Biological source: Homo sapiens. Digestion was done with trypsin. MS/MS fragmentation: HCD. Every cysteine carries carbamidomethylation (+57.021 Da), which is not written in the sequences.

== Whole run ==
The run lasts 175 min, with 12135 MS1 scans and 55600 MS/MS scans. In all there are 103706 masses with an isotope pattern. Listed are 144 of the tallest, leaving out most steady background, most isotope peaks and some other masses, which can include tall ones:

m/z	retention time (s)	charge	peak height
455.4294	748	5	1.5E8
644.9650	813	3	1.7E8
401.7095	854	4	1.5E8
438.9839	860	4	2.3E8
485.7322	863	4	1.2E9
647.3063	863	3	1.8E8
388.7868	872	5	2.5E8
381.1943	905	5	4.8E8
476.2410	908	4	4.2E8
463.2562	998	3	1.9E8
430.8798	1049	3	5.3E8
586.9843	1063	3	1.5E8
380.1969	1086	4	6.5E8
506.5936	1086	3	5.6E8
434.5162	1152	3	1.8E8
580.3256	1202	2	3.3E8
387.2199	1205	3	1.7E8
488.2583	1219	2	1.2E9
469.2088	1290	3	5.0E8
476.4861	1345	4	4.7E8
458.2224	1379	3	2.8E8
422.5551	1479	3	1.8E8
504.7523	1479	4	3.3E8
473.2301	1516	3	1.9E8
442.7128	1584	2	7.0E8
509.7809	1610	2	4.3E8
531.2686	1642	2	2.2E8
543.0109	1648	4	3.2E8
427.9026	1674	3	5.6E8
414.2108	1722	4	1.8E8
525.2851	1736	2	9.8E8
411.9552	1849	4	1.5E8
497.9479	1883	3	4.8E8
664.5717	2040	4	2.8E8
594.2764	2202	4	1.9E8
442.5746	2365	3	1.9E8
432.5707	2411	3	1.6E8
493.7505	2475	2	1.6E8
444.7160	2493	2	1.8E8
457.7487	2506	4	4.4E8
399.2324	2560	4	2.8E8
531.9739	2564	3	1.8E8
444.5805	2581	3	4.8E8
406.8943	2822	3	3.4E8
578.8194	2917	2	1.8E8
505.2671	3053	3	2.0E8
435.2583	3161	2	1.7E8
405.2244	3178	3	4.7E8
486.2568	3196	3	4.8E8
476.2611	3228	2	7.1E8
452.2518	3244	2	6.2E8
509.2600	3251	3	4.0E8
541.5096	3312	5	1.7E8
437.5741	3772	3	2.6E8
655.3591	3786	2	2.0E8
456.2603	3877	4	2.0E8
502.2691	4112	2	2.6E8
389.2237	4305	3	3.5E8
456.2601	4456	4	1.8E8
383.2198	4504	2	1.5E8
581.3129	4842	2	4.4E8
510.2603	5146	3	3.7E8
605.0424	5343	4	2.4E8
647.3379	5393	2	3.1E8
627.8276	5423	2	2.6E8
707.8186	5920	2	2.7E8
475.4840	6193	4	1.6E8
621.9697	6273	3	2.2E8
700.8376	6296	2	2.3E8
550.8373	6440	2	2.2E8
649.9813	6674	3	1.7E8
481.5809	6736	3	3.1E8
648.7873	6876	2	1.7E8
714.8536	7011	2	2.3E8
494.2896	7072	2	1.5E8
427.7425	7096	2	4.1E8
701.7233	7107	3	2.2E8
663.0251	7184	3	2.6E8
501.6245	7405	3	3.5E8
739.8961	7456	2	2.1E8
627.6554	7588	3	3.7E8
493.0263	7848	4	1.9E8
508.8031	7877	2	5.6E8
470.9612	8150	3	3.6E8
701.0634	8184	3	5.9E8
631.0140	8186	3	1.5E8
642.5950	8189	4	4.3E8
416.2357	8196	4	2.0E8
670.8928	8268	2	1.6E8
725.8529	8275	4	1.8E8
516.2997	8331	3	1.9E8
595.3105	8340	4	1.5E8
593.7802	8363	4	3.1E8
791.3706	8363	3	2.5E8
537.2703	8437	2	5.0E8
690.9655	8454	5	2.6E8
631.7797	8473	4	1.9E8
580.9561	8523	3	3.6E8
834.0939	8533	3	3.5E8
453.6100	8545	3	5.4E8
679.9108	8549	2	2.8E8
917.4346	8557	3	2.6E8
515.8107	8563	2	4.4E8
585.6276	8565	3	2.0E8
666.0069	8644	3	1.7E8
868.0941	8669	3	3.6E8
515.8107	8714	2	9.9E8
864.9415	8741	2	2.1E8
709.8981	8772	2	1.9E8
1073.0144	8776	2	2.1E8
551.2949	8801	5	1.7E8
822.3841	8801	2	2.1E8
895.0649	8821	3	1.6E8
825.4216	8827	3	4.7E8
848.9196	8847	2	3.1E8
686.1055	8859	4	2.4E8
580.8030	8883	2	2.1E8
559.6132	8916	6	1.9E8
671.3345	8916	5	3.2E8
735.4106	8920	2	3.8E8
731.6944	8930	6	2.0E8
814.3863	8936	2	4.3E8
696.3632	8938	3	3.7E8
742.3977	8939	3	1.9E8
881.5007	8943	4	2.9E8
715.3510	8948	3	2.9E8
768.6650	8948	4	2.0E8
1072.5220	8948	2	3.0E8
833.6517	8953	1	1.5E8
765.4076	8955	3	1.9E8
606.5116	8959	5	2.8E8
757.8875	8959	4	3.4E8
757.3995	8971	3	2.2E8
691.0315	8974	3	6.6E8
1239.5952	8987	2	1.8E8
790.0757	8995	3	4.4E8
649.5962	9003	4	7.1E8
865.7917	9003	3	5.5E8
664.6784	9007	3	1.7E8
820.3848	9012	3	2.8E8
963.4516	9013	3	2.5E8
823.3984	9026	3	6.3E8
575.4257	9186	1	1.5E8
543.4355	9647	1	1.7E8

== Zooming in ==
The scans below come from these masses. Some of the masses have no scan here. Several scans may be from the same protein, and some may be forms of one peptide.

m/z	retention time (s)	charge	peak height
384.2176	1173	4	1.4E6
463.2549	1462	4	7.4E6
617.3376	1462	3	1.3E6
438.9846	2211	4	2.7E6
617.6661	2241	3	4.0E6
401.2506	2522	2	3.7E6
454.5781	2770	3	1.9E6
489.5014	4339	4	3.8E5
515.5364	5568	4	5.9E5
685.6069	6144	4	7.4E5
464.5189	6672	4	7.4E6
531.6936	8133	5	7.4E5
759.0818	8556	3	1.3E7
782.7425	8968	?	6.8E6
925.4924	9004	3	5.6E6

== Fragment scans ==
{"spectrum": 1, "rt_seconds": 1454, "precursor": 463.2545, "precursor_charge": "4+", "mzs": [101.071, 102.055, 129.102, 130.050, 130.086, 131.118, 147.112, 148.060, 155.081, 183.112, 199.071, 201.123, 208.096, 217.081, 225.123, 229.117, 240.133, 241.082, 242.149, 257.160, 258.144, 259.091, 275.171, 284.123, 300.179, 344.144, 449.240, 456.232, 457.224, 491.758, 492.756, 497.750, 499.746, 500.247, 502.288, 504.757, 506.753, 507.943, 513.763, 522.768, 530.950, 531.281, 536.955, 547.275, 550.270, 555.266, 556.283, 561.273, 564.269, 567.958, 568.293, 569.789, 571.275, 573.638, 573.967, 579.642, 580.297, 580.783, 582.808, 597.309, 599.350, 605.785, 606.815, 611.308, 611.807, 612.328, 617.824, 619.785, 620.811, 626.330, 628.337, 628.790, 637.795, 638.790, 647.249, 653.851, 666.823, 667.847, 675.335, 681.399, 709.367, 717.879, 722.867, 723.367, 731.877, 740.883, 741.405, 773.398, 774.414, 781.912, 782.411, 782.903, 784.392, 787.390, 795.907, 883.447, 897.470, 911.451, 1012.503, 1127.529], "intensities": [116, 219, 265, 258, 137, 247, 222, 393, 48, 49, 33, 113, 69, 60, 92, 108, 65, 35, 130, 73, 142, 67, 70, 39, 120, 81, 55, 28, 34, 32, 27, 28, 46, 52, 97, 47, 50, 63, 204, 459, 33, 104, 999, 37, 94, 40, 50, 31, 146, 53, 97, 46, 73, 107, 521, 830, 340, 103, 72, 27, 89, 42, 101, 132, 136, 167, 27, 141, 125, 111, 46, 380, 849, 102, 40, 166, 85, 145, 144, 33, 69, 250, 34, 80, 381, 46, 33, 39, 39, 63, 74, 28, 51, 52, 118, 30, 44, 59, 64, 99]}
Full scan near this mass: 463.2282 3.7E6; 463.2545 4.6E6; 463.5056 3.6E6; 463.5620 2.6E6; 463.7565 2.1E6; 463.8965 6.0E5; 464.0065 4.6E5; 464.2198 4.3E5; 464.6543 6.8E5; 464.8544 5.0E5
Ranked matches: {"LQSPSRARGPGGSPGGLQK": "confident, 99%"}
Peak assignments: immonium Q 101.071; y(1)-H2O+ 129.102; y(1)-NH3+ 130.086; y(1)+ 147.112; b(2)-NH3+ 225.123; b(2)+ 242.149; y(2)-H2O+ 257.160; y(2)-NH3+ 258.144; y(2)+ 275.171; y(6)++ 300.179; y(10)++ 449.240; y(16)+++ 507.943; y(17)+++ 536.955; y(18)+++ 579.642; b(12)++ 582.808; y(6)+ 599.350; b(13)++ 626.330; b(16)-H2O++ 722.867; b(16)++ 731.877; y(9)-H2O+ 782.411; y(10)+ 897.470

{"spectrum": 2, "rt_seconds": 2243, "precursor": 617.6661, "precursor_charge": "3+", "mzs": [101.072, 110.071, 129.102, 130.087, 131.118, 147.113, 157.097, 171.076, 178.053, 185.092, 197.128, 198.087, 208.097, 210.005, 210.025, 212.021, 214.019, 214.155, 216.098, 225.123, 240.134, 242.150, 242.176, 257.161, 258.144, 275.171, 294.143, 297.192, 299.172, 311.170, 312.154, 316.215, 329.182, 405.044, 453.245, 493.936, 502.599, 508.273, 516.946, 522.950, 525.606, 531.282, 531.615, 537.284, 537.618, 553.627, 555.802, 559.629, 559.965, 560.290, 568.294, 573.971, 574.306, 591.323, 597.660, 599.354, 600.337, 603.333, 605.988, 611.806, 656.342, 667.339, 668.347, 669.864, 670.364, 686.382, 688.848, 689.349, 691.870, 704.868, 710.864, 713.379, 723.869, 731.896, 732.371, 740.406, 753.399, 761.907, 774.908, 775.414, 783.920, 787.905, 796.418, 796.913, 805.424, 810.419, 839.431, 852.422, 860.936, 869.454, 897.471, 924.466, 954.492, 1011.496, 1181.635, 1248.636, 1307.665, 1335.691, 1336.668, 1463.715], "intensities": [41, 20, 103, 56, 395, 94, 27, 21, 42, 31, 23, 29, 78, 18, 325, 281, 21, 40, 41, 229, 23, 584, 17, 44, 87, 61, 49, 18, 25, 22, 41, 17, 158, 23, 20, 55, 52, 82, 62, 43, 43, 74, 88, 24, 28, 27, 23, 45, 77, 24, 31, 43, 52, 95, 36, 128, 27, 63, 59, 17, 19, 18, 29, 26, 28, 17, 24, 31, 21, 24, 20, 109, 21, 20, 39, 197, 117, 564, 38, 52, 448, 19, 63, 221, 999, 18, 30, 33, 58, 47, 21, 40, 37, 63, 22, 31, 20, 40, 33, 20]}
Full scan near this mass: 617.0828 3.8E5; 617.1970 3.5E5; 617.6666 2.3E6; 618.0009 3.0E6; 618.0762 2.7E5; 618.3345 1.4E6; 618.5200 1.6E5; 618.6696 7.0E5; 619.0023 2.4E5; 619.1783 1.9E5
Compared with scan 1, this peptide measures about 0.99 Da heavier. Recurring here: that scan's b(2)+, y(1)+, y(2)+, y(6)+ and y(10)+. Shifted by that mass, divided by the ion's charge: that scan's b(16)++ to 732.371, y(16)+++ to 508.273, y(17)+++ to 537.284.
Ranked matches: {"LQSPSR(+0.98)ARGPGGSPGGLQK": "probable, 90%"}
Peak assignments: immonium Q 101.072; y(1)-H2O+ 129.102; y(1)-NH3+ 130.087; y(1)+ 147.113; int SP-CO 157.097; int SP 185.092; int QS-H2O 198.087; a(2)+ 214.155; int QS 216.098; b(2)-NH3+ 225.123; b(2)+ 242.150; y(2)-H2O+ 257.161; y(2)-NH3+ 258.144; y(2)+ 275.171; int GLQ 299.172; b(3)-H2O+ 311.170; b(3)-NH3+ 312.154; b(3)+ 329.182; int PGGLQ 453.245; y(16)+++ 508.273; y(17)+++ 537.284; y(17)+++ iso1 537.618; y(12)++ 555.802; b(12)-H2O++ 574.306; y(13)++ 591.323; y(6)+ 599.354; y(14)++ 669.864; y(14)++ iso1 670.364; y(7)+ 686.382; y(15)-NH3++ 704.868; y(15)++ 713.379; b(16)++ 732.371; y(16)-NH3++ 753.399; y(16)++ 761.907; y(17)-H2O++ 796.418; y(17)-NH3++ 796.913; y(17)++ 805.424; y(18)-NH3++ 860.936; y(18)++ 869.454; y(10)+ 897.471; y(11)+ 954.492; y(13)+ 1181.635

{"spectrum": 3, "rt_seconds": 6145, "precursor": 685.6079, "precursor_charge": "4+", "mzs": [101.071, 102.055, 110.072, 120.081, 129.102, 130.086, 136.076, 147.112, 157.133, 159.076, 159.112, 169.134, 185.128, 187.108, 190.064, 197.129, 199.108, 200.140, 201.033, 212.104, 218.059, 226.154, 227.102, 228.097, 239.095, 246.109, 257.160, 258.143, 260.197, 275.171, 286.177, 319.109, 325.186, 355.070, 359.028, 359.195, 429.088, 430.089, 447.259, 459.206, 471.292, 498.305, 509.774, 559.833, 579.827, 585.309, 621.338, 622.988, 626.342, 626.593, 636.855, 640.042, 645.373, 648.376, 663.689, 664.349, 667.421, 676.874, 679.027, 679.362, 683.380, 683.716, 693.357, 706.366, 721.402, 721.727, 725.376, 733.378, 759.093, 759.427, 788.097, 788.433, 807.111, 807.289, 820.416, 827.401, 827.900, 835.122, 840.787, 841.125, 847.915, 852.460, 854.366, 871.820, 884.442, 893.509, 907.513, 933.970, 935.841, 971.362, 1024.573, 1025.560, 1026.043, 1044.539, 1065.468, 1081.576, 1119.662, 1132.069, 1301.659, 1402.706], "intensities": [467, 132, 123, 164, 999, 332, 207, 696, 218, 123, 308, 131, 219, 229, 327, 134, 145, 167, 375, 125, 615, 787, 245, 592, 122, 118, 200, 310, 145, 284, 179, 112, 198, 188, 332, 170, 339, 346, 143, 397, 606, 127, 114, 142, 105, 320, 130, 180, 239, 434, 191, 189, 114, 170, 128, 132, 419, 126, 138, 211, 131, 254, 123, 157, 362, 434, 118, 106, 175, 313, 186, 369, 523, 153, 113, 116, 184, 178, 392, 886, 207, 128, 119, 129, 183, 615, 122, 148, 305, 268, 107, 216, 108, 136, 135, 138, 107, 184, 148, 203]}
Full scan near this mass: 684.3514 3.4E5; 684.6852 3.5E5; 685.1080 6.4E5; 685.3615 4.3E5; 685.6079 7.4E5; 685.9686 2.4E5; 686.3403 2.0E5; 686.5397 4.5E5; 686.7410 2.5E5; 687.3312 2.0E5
Ranked matches: {"GCTGSLNMTLQRASAAPKPEPVPVQK picked at isotope +2": "probable, 85%", "GCTGSLN(+0.98)MTLQRASAAPKPEPVPVQK picked at isotope +1": "unlikely, 5%"}
Peak assignments (first sequence): immonium Q 101.071; immonium E 102.055; y(1)-H2O+ 129.102; y(1)-NH3+ 130.086; y(1)+ 147.112; a(2)+ 190.064; b(2)+ 218.059; int TGS-H2O 228.097; int TGS 246.109; y(2)-H2O+ 257.160; y(2)-NH3+ 258.143; y(2)+ 275.171; b(3)+ 319.109; int PVQ 325.186; int TGSL 359.195; y(8)++ 447.259; y(4)+ 471.292; y(10)++ 559.833; int PKPEPV 648.376; y(6)+ 667.421; y(19)+++ 683.380; y(19)+++ iso1 683.716; y(20)+++ 721.402; y(21)+++ 759.093; y(21)+++ iso1 759.427; y(22)+++ 788.097; y(22)+++ iso1 788.433; y(23)+++ 807.111; y(24)+++ 840.787; y(24)+++ iso1 841.125; y(8)+ 893.509; y(19)++ 1024.573; y(20)++ 1081.576

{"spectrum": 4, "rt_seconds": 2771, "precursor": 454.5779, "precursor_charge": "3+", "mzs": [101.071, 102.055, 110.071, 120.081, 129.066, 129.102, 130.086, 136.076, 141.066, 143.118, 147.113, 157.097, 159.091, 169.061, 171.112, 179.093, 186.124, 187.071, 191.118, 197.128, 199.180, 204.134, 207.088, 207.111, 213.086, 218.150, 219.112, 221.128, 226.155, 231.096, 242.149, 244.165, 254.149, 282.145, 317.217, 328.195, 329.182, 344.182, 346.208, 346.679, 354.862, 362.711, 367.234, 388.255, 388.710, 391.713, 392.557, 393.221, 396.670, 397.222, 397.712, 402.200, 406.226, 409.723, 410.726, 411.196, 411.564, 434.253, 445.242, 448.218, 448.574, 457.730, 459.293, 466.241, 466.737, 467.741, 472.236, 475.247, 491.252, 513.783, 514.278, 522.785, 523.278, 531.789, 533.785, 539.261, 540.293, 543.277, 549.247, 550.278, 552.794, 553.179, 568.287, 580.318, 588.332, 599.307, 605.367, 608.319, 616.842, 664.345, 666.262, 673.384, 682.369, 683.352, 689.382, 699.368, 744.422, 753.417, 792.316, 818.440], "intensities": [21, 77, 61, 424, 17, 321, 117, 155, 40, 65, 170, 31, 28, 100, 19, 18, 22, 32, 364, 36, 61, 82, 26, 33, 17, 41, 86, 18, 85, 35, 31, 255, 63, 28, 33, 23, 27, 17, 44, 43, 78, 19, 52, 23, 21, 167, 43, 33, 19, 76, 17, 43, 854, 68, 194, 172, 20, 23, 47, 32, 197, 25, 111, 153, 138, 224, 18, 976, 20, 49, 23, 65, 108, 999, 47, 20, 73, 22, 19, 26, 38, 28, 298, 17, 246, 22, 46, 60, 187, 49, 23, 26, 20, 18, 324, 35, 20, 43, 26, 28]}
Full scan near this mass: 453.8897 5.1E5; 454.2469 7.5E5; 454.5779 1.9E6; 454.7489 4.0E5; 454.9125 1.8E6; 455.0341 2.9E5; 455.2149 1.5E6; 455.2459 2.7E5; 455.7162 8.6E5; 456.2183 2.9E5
Ranked matches: {"EGLIERTERMK": "confident, 99%"}
Peak assignments: a(1)+ 102.055; y(1)-H2O+ 129.102; y(1)-NH3+ 130.086; int GL-CO 143.118; y(1)+ 147.113; b(2)-H2O+ 169.061; int GL 171.112; b(2)+ 187.071; int TE-H2O 213.086; int TE 231.096; b(3)-H2O+ 282.145; y(8)+++ 354.862; y(9)+++ 392.557; y(6)++ 410.726; y(10)+++ 411.564; y(3)+ 434.253; prec-H2O+++ 448.574; y(7)-H2O++ 466.241; y(7)-NH3++ 466.737; y(7)++ 475.247; y(8)-H2O++ 522.785; y(8)-NH3++ 523.278; y(8)++ 531.789; b(9)-H2O++ 533.785; y(9)++ 588.332; b(10)-H2O++ 599.307; y(10)++ 616.842; y(5)+ 664.345

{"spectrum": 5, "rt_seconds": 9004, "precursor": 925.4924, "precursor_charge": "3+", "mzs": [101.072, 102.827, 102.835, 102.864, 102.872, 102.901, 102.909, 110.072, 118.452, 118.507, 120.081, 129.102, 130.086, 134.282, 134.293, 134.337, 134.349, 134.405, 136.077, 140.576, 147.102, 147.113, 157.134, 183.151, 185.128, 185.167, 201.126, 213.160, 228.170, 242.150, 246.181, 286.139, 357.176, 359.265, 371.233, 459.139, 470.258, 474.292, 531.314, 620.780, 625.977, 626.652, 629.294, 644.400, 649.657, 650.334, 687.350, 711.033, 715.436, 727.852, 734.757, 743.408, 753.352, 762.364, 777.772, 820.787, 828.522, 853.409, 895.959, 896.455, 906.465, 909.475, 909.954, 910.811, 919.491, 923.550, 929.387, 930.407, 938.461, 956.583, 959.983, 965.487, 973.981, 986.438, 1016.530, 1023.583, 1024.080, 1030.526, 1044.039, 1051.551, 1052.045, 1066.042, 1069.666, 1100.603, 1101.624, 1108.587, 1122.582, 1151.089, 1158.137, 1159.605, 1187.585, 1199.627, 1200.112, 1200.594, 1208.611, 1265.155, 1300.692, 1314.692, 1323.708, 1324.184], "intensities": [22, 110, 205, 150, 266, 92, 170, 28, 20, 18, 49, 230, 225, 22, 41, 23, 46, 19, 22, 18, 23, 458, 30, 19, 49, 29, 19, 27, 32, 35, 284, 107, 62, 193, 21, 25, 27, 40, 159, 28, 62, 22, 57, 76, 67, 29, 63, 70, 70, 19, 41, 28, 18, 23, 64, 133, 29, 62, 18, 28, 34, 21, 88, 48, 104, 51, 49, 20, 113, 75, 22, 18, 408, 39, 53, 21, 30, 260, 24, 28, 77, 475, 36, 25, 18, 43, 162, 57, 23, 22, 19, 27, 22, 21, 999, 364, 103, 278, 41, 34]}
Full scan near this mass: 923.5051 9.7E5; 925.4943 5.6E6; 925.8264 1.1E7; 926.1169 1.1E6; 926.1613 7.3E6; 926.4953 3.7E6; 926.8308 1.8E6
Ranked matches: {"AGADEERAETARLTSFIGAIAIGDLVK": "confident, 99%"}
Peak assignments: a(2)+ 101.072; immonium F 120.081; y(1)-H2O+ 129.102; y(1)-NH3+ 130.086; y(1)+ 147.113; int AI-CO 157.134; int AI 185.128; int LV-CO 185.167; int LV 213.160; y(2)-H2O+ 228.170; int IGA 242.150; y(2)+ 246.181; int IGD 286.139; int AIGD 357.176; y(3)+ 359.265; y(4)+ 474.292; y(5)+ 531.314; b(12)-NH3++ 620.780; b(12)++ 629.294; y(6)+ 644.400; y(7)+ 715.436; b(14)-NH3++ 727.852; y(8)+ 828.522; b(16)++ 853.409; b(17)++ 909.954; prec-H2O+++ 919.491; y(18)++ 923.550; b(9)+ 929.387; b(18)++ 938.461; y(10)+ 956.583; b(19)++ 973.981; y(20)++ 1023.583; y(20)++ iso1 1024.080; b(20)++ 1030.526; b(21)++ 1066.042; y(11)+ 1069.666; y(21)++ 1101.624; b(22)++ 1122.582; b(23)++ 1151.089; b(24)++ 1208.611; b(25)++ 1265.155; b(26)++ 1314.692; y(25)++ 1323.708

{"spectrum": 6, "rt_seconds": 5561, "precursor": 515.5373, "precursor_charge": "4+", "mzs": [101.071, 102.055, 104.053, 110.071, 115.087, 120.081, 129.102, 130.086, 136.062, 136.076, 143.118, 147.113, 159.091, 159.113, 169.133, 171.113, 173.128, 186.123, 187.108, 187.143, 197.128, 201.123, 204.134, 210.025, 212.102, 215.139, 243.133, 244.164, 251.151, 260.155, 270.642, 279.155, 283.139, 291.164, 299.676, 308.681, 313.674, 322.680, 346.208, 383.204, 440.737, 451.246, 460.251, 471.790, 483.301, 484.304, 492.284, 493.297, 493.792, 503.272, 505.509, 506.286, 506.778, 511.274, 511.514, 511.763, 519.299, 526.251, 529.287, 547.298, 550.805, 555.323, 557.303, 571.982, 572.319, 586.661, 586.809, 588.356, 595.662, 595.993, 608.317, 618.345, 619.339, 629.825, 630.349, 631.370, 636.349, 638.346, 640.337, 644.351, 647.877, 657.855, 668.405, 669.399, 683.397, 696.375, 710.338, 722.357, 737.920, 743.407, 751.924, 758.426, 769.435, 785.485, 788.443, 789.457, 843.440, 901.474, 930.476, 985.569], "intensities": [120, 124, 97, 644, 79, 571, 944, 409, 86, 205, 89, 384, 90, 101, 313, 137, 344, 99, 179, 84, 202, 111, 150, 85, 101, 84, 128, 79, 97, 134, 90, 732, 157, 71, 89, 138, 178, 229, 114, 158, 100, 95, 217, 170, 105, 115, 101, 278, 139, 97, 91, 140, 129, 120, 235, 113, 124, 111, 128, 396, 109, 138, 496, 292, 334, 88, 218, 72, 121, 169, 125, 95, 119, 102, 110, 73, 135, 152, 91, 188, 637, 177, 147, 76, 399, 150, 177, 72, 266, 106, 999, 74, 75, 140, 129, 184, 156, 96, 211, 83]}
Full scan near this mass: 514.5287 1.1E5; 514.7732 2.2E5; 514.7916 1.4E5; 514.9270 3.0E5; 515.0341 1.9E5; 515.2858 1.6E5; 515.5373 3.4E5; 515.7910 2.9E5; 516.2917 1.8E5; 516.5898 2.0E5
Ranked matches: {"VRVAELLLERDAHPNAAGK": "probable, 90%"}
Peak assignments: immonium E 102.055; immonium H 110.071; b(2)-NH3++ 120.081; y(1)-H2O+ 129.102; y(1)-NH3+ 130.086; y(1)+ 147.113; y(2)-H2O+ 186.123; y(2)-NH3+ 187.108; y(2)+ 204.134; y(6)-NH3++ 270.642; y(6)++ 279.155; int PNA 283.139; y(4)+ 346.208; y(8)++ 383.204; y(5)+ 460.251; b(5)+ 555.323; y(6)+ 557.303; b(15)+++ 571.982; b(15)+++ iso1 572.319; b(16)+++ 595.662; b(16)+++ iso1 595.993; b(17)+++ 619.339; b(18)+++ 638.346; b(11)++ 647.877; b(6)+ 668.405; b(12)++ 683.397; y(13)++ 696.375; b(13)-NH3++ 743.407; b(13)++ 751.924

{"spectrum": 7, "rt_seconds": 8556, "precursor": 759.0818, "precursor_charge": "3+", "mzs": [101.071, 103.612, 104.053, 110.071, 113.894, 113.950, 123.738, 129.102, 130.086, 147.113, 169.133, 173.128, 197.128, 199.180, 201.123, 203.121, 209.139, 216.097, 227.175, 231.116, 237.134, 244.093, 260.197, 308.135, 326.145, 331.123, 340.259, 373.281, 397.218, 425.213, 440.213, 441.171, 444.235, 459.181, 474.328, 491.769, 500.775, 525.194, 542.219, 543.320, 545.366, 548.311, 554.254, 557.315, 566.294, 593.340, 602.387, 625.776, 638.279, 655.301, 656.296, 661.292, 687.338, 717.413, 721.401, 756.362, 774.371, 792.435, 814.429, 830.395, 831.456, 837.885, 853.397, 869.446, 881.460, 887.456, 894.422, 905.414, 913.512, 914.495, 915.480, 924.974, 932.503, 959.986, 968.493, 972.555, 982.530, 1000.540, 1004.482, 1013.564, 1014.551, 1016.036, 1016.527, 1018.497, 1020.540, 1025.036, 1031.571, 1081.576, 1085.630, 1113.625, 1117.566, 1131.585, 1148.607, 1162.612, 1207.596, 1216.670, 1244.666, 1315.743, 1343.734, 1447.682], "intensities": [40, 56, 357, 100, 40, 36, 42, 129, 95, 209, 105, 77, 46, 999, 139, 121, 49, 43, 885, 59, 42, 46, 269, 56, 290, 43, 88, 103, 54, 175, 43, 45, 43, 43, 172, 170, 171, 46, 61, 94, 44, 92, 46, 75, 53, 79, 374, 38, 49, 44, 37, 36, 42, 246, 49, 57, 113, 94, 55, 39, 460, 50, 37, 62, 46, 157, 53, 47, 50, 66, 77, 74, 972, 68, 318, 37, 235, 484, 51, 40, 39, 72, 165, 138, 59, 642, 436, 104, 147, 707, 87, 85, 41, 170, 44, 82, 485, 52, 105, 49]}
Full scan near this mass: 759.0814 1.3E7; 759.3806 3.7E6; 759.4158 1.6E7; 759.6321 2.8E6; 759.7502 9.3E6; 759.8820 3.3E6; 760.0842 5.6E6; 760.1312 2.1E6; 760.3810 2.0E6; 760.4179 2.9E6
Ranked matches: {"ILLSSGRDASLMVTNDGATILK": "confident, 99%"}
Peak assignments: immonium M 104.053; y(1)-H2O+ 129.102; y(1)-NH3+ 130.086; y(1)+ 147.113; int LS-CO 173.128; a(2)+ 199.180; int LS 201.123; int MV-CO 203.121; int TN 216.097; b(2)+ 227.175; int MV 231.116; int DGA 244.093; y(2)+ 260.197; int TND 331.123; b(3)+ 340.259; y(3)+ 373.281; y(4)+ 474.328; b(10)-H2O++ 491.769; b(10)++ 500.775; y(5)+ 545.366; b(11)-H2O++ 548.311; b(11)++ 557.315; y(6)+ 602.387; y(7)+ 717.413; y(8)-NH3+ 814.429; y(8)+ 831.456; y(17)++ 881.460; b(9)+ 913.512; y(9)-H2O+ 914.495; y(9)-NH3+ 915.480; y(18)++ 924.974; y(9)+ 932.503; y(19)-NH3++ 959.986; y(19)++ 968.493; b(10)-H2O+ 982.530; b(10)+ 1000.540; y(10)-H2O+ 1013.564; y(10)-NH3+ 1014.551; y(20)-H2O++ 1016.036; y(20)-NH3++ 1016.527; y(20)++ 1025.036; y(10)+ 1031.571; y(21)++ 1081.576; a(11)+ 1085.630; b(11)+ 1113.625; y(11)+ 1162.612; a(12)+ 1216.670; b(12)+ 1244.666; a(13)+ 1315.743; b(13)+ 1343.734

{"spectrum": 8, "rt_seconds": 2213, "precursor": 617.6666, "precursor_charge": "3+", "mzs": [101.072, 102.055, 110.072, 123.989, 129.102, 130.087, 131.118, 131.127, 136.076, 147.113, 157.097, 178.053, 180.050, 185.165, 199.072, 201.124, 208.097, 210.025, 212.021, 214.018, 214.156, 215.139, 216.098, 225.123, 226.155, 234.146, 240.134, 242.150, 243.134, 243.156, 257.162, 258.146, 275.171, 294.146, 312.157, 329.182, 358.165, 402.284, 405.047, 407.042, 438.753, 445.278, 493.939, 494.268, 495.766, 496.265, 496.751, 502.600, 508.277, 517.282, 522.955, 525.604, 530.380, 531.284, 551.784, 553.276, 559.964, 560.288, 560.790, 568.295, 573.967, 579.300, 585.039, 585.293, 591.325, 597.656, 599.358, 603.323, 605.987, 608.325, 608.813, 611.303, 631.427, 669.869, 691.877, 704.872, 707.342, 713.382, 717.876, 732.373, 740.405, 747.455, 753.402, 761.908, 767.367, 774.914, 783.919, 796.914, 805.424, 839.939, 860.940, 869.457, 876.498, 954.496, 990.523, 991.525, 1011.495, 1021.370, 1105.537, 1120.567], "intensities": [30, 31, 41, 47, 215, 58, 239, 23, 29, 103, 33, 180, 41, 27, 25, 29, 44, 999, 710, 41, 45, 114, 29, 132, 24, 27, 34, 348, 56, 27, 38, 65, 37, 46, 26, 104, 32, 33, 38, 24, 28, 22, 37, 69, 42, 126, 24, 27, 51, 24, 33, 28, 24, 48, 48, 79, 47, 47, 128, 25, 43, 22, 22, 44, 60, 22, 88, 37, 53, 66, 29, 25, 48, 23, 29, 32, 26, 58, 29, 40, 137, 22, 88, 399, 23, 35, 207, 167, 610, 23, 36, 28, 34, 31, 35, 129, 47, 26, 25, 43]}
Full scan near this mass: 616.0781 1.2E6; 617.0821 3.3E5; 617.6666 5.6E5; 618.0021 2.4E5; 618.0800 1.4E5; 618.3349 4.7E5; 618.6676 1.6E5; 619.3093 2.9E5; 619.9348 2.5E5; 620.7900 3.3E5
Same precursor as scan 2. Recurring here: scan 2's y(6)+, y(13)++, y(14)++, y(15)++, y(16)++, y(16)+++, y(17)++ and y(18)++.
Ranked matches: {"LQSPSR(+0.98)ARGPGGSPGGLQK": "probable, 85%"}
Peak assignments: immonium Q 101.072; y(1)-H2O+ 129.102; y(1)-NH3+ 130.087; y(1)+ 147.113; a(2)+ 214.156; b(2)-NH3+ 225.123; b(2)+ 242.150; y(2)-H2O+ 257.162; y(2)-NH3+ 258.146; y(2)+ 275.171; b(3)-NH3+ 312.157; b(3)+ 329.182; y(4)+ 445.278; y(16)+++ 508.277; b(10)-H2O++ 517.282; y(13)++ 591.325; y(6)+ 599.358; y(14)++ 669.869; y(15)-NH3++ 704.872; y(15)++ 713.382; b(16)++ 732.373; y(16)-NH3++ 753.402; y(16)++ 761.908; y(17)-NH3++ 796.914; y(17)++ 805.424; y(18)-NH3++ 860.940; y(18)++ 869.457

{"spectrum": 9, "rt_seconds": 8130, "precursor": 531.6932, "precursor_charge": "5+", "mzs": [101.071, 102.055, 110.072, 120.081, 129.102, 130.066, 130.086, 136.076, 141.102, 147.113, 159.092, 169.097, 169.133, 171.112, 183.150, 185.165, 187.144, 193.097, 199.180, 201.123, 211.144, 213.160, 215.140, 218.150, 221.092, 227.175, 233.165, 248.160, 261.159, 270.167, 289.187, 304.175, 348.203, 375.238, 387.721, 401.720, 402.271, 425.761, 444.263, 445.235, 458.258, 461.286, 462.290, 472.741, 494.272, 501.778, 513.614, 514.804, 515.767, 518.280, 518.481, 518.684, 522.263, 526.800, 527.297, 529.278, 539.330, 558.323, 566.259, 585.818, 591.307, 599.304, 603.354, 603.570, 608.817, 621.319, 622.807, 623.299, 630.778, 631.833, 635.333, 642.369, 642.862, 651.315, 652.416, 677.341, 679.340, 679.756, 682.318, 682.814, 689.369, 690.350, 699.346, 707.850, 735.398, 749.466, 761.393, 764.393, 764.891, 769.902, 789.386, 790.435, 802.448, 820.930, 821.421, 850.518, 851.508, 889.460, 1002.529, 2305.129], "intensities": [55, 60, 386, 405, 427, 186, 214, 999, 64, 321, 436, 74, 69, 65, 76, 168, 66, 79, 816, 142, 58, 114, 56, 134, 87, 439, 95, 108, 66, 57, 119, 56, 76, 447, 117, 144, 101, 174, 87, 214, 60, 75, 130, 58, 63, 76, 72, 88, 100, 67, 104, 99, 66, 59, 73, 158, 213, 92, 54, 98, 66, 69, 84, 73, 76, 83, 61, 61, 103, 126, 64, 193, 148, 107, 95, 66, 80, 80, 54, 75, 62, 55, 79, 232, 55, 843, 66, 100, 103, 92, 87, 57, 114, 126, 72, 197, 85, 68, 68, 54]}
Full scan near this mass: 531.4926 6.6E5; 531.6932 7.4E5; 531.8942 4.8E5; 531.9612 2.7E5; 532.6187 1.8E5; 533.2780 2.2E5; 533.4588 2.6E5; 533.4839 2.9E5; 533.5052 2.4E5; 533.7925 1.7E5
Ranked matches: {"LLLPRGGSPHSPAWNGYTPLHIAAK picked at isotope +1": "confident, 98%"}
Peak assignments: immonium H 110.072; y(1)-H2O+ 129.102; y(1)-NH3+ 130.086; immonium Y 136.076; int PA-CO 141.102; y(1)+ 147.113; immonium W 159.092; int PA 169.097; int LP-CO 183.150; int GY-CO 193.097; a(2)+ 199.180; y(2)-NH3+ 201.123; int LP 211.144; y(2)+ 218.150; int GY 221.092; b(2)+ 227.175; y(5)++ 270.167; y(3)+ 289.187; int PLH 348.203; y(7)++ 375.238; y(4)+ 402.271; y(8)++ 425.761; int PLHI 461.286; y(14)+++ 513.614; b(10)++ 514.804; y(10)-H2O++ 526.800; y(10)-NH3++ 527.297; y(5)+ 539.330; b(11)++ 558.323; b(13)++ 642.369; y(6)+ 652.416; b(14)++ 735.398; y(7)+ 749.466; y(14)-NH3++ 761.393; y(14)++ 769.902; b(16)++ 820.930; y(8)+ 850.518

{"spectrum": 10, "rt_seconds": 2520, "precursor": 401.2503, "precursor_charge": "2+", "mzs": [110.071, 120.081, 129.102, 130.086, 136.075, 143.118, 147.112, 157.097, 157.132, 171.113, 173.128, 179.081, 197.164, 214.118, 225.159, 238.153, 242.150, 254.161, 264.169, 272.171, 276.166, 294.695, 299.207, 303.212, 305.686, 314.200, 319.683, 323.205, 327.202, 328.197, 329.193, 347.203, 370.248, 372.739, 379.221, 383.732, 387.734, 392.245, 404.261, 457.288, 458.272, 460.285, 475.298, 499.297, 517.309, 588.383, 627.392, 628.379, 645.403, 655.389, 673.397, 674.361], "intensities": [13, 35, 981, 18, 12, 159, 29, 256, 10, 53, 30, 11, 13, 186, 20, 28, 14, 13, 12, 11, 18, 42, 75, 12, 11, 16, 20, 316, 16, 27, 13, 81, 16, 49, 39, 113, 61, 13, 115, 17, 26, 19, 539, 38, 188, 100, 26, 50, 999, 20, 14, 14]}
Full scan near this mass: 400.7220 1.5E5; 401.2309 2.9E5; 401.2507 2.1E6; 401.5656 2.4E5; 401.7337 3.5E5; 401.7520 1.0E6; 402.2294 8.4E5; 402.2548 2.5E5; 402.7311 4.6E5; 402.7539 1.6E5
Ranked matches: {"VGQLTKR": "unlikely, 25%"}
Peak assignments: a(2)+ 129.102; b(2)+ 157.097; int QL 242.150; y(2)+ 303.212; b(6)-NH3++ 305.686; b(6)++ 314.200; y(5)++ 323.205; prec-H2O++ 392.245; y(3)+ 404.261; b(5)+ 499.297; b(6)+ 627.392; y(5)-NH3+ 628.379; y(5)+ 645.403

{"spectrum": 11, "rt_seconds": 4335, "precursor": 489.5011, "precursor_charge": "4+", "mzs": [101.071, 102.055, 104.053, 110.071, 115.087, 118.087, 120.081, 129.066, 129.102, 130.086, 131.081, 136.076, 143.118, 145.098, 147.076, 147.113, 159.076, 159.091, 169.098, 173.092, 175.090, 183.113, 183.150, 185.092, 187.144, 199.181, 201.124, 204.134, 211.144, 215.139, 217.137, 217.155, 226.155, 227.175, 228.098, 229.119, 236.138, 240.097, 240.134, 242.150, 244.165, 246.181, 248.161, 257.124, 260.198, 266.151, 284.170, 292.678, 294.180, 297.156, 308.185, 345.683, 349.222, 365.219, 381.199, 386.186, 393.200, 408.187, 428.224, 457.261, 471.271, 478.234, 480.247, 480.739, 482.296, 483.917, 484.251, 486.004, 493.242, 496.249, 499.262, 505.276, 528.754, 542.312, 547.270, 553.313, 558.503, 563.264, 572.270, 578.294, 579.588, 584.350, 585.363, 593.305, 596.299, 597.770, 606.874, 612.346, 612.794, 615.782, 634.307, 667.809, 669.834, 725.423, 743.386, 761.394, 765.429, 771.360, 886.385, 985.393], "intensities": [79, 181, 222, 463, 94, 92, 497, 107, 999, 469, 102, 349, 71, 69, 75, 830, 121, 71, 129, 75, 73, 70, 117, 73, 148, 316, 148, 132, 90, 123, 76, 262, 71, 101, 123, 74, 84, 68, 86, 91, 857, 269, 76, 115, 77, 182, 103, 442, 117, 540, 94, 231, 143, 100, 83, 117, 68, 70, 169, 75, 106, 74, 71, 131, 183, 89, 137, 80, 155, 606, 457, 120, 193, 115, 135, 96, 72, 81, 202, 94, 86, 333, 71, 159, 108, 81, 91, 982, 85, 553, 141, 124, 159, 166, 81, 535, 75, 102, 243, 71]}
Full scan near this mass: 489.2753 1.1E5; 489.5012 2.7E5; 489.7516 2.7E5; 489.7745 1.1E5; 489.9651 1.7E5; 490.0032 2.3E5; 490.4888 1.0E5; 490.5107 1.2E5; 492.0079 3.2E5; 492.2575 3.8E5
Ranked matches: {"AAREALLSSAVDHGSDEVK": "confident, 99%"}
Peak assignments: immonium E 102.055; immonium H 110.071; a(2)+ 115.087; y(1)-H2O+ 129.102; y(1)-NH3+ 130.086; y(1)+ 147.113; y(2)+ 246.181; y(7)++ 386.186; b(4)+ 428.224; b(5)+ 499.262; y(10)++ 528.754; y(11)-H2O++ 563.264; y(11)++ 572.270; a(6)+ 584.350; b(6)+ 612.346; y(12)++ 615.782; y(6)+ 634.307; b(7)+ 725.423; y(7)+ 771.360; y(8)+ 886.385

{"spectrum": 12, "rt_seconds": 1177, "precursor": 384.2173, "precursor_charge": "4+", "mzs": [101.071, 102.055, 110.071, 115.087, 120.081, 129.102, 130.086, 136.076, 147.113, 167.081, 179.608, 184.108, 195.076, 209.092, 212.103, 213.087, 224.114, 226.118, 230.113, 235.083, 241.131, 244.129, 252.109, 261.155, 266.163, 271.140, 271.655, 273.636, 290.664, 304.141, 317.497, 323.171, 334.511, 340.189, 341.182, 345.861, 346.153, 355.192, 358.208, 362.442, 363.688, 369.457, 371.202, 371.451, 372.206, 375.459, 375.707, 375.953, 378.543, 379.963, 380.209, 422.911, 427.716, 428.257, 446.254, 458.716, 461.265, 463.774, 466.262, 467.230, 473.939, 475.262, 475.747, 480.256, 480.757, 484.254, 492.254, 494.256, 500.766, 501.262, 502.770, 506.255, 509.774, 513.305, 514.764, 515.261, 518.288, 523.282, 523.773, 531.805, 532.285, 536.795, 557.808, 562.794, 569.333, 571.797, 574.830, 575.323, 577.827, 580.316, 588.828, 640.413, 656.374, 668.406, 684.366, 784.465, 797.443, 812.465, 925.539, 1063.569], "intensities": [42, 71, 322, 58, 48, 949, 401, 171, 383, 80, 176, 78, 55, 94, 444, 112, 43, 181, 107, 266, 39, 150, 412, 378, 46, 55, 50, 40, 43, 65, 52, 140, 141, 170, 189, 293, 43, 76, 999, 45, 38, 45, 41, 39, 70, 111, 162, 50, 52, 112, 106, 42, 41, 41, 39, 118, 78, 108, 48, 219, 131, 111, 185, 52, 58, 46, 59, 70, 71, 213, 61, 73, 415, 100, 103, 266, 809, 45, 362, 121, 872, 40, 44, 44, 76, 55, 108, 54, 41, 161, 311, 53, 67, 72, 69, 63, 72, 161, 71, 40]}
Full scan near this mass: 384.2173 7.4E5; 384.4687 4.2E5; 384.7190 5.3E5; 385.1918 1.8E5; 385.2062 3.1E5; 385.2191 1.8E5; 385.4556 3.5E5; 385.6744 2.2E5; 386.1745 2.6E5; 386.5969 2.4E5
Ranked matches: {"NHKEVERGIIPNK": "confident, 99%"}
Peak assignments: immonium E 102.055; immonium H 110.071; y(1)-H2O+ 129.102; y(1)-NH3+ 130.086; y(1)+ 147.113; y(3)++ 179.608; int PN-CO 184.108; int PN 212.103; a(2)+ 224.114; b(2)-NH3+ 235.083; y(2)-NH3+ 244.129; b(2)+ 252.109; y(2)+ 261.155; int HK 266.163; b(8)+++ 317.497; y(3)-NH3+ 341.182; b(9)+++ 355.192; y(3)+ 358.208; prec-NH3++++ 379.963; y(11)+++ 428.257; y(8)++ 463.774; b(8)-NH3++ 467.230; y(12)+++ 473.939; b(8)++ 475.747; y(9)++ 513.305; b(9)-H2O++ 523.282; b(9)-NH3++ 523.773; b(9)++ 532.285; y(10)++ 577.827; b(10)-NH3++ 580.316; b(10)++ 588.828; b(9)+ 1063.569

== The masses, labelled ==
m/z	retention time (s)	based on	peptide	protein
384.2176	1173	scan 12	NHKEVERGIIPNK	TJP1
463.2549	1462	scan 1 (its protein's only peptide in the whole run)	LQSPSRARGPGGSPGGLQK	PPP1R14A (rests on one peptide)
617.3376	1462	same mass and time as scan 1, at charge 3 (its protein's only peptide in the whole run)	LQSPSRARGPGGSPGGLQK	PPP1R14A (rests on one peptide)
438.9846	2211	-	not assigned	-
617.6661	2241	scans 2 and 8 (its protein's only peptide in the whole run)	LQSPSR(+0.98)ARGPGGSPGGLQK	PPP1R14A (rests on one peptide)
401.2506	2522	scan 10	VGQLTKR (only a guess)	IRAK2, if the peptide is right
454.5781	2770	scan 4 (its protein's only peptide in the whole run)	EGLIERTERMK	MRPL45 (rests on one peptide)
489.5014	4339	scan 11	AAREALLSSAVDHGSDEVK	CCT2
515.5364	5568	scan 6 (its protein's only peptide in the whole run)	VRVAELLLERDAHPNAAGK	ANK1 (rests on one peptide)
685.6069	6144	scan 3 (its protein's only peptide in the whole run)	GCTGSLNMTLQRASAAPKPEPVPVQK picked at isotope +2	PDLIM5 (rests on one peptide)
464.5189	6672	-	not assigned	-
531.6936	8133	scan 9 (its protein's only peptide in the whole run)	LLLPRGGSPHSPAWNGYTPLHIAAK picked at isotope +1	ANK1 (rests on one peptide)
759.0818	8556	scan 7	ILLSSGRDASLMVTNDGATILK	CCT2
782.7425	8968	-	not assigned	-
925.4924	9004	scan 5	AGADEERAETARLTSFIGAIAIGDLVK	CCT2

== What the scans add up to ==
- Scans 5, 7 and 11: 3 peptides of T-complex protein 1 subunit beta (CCT2, P78371). These scans cover residues 14-40, 51-72 and 136-154 of its 535 residues.
- Scans 6 and 9: 2 peptides of Ankyrin-1 (ANK1, P16157). These scans cover residues 549-567 and 587-611 of its 1881 residues.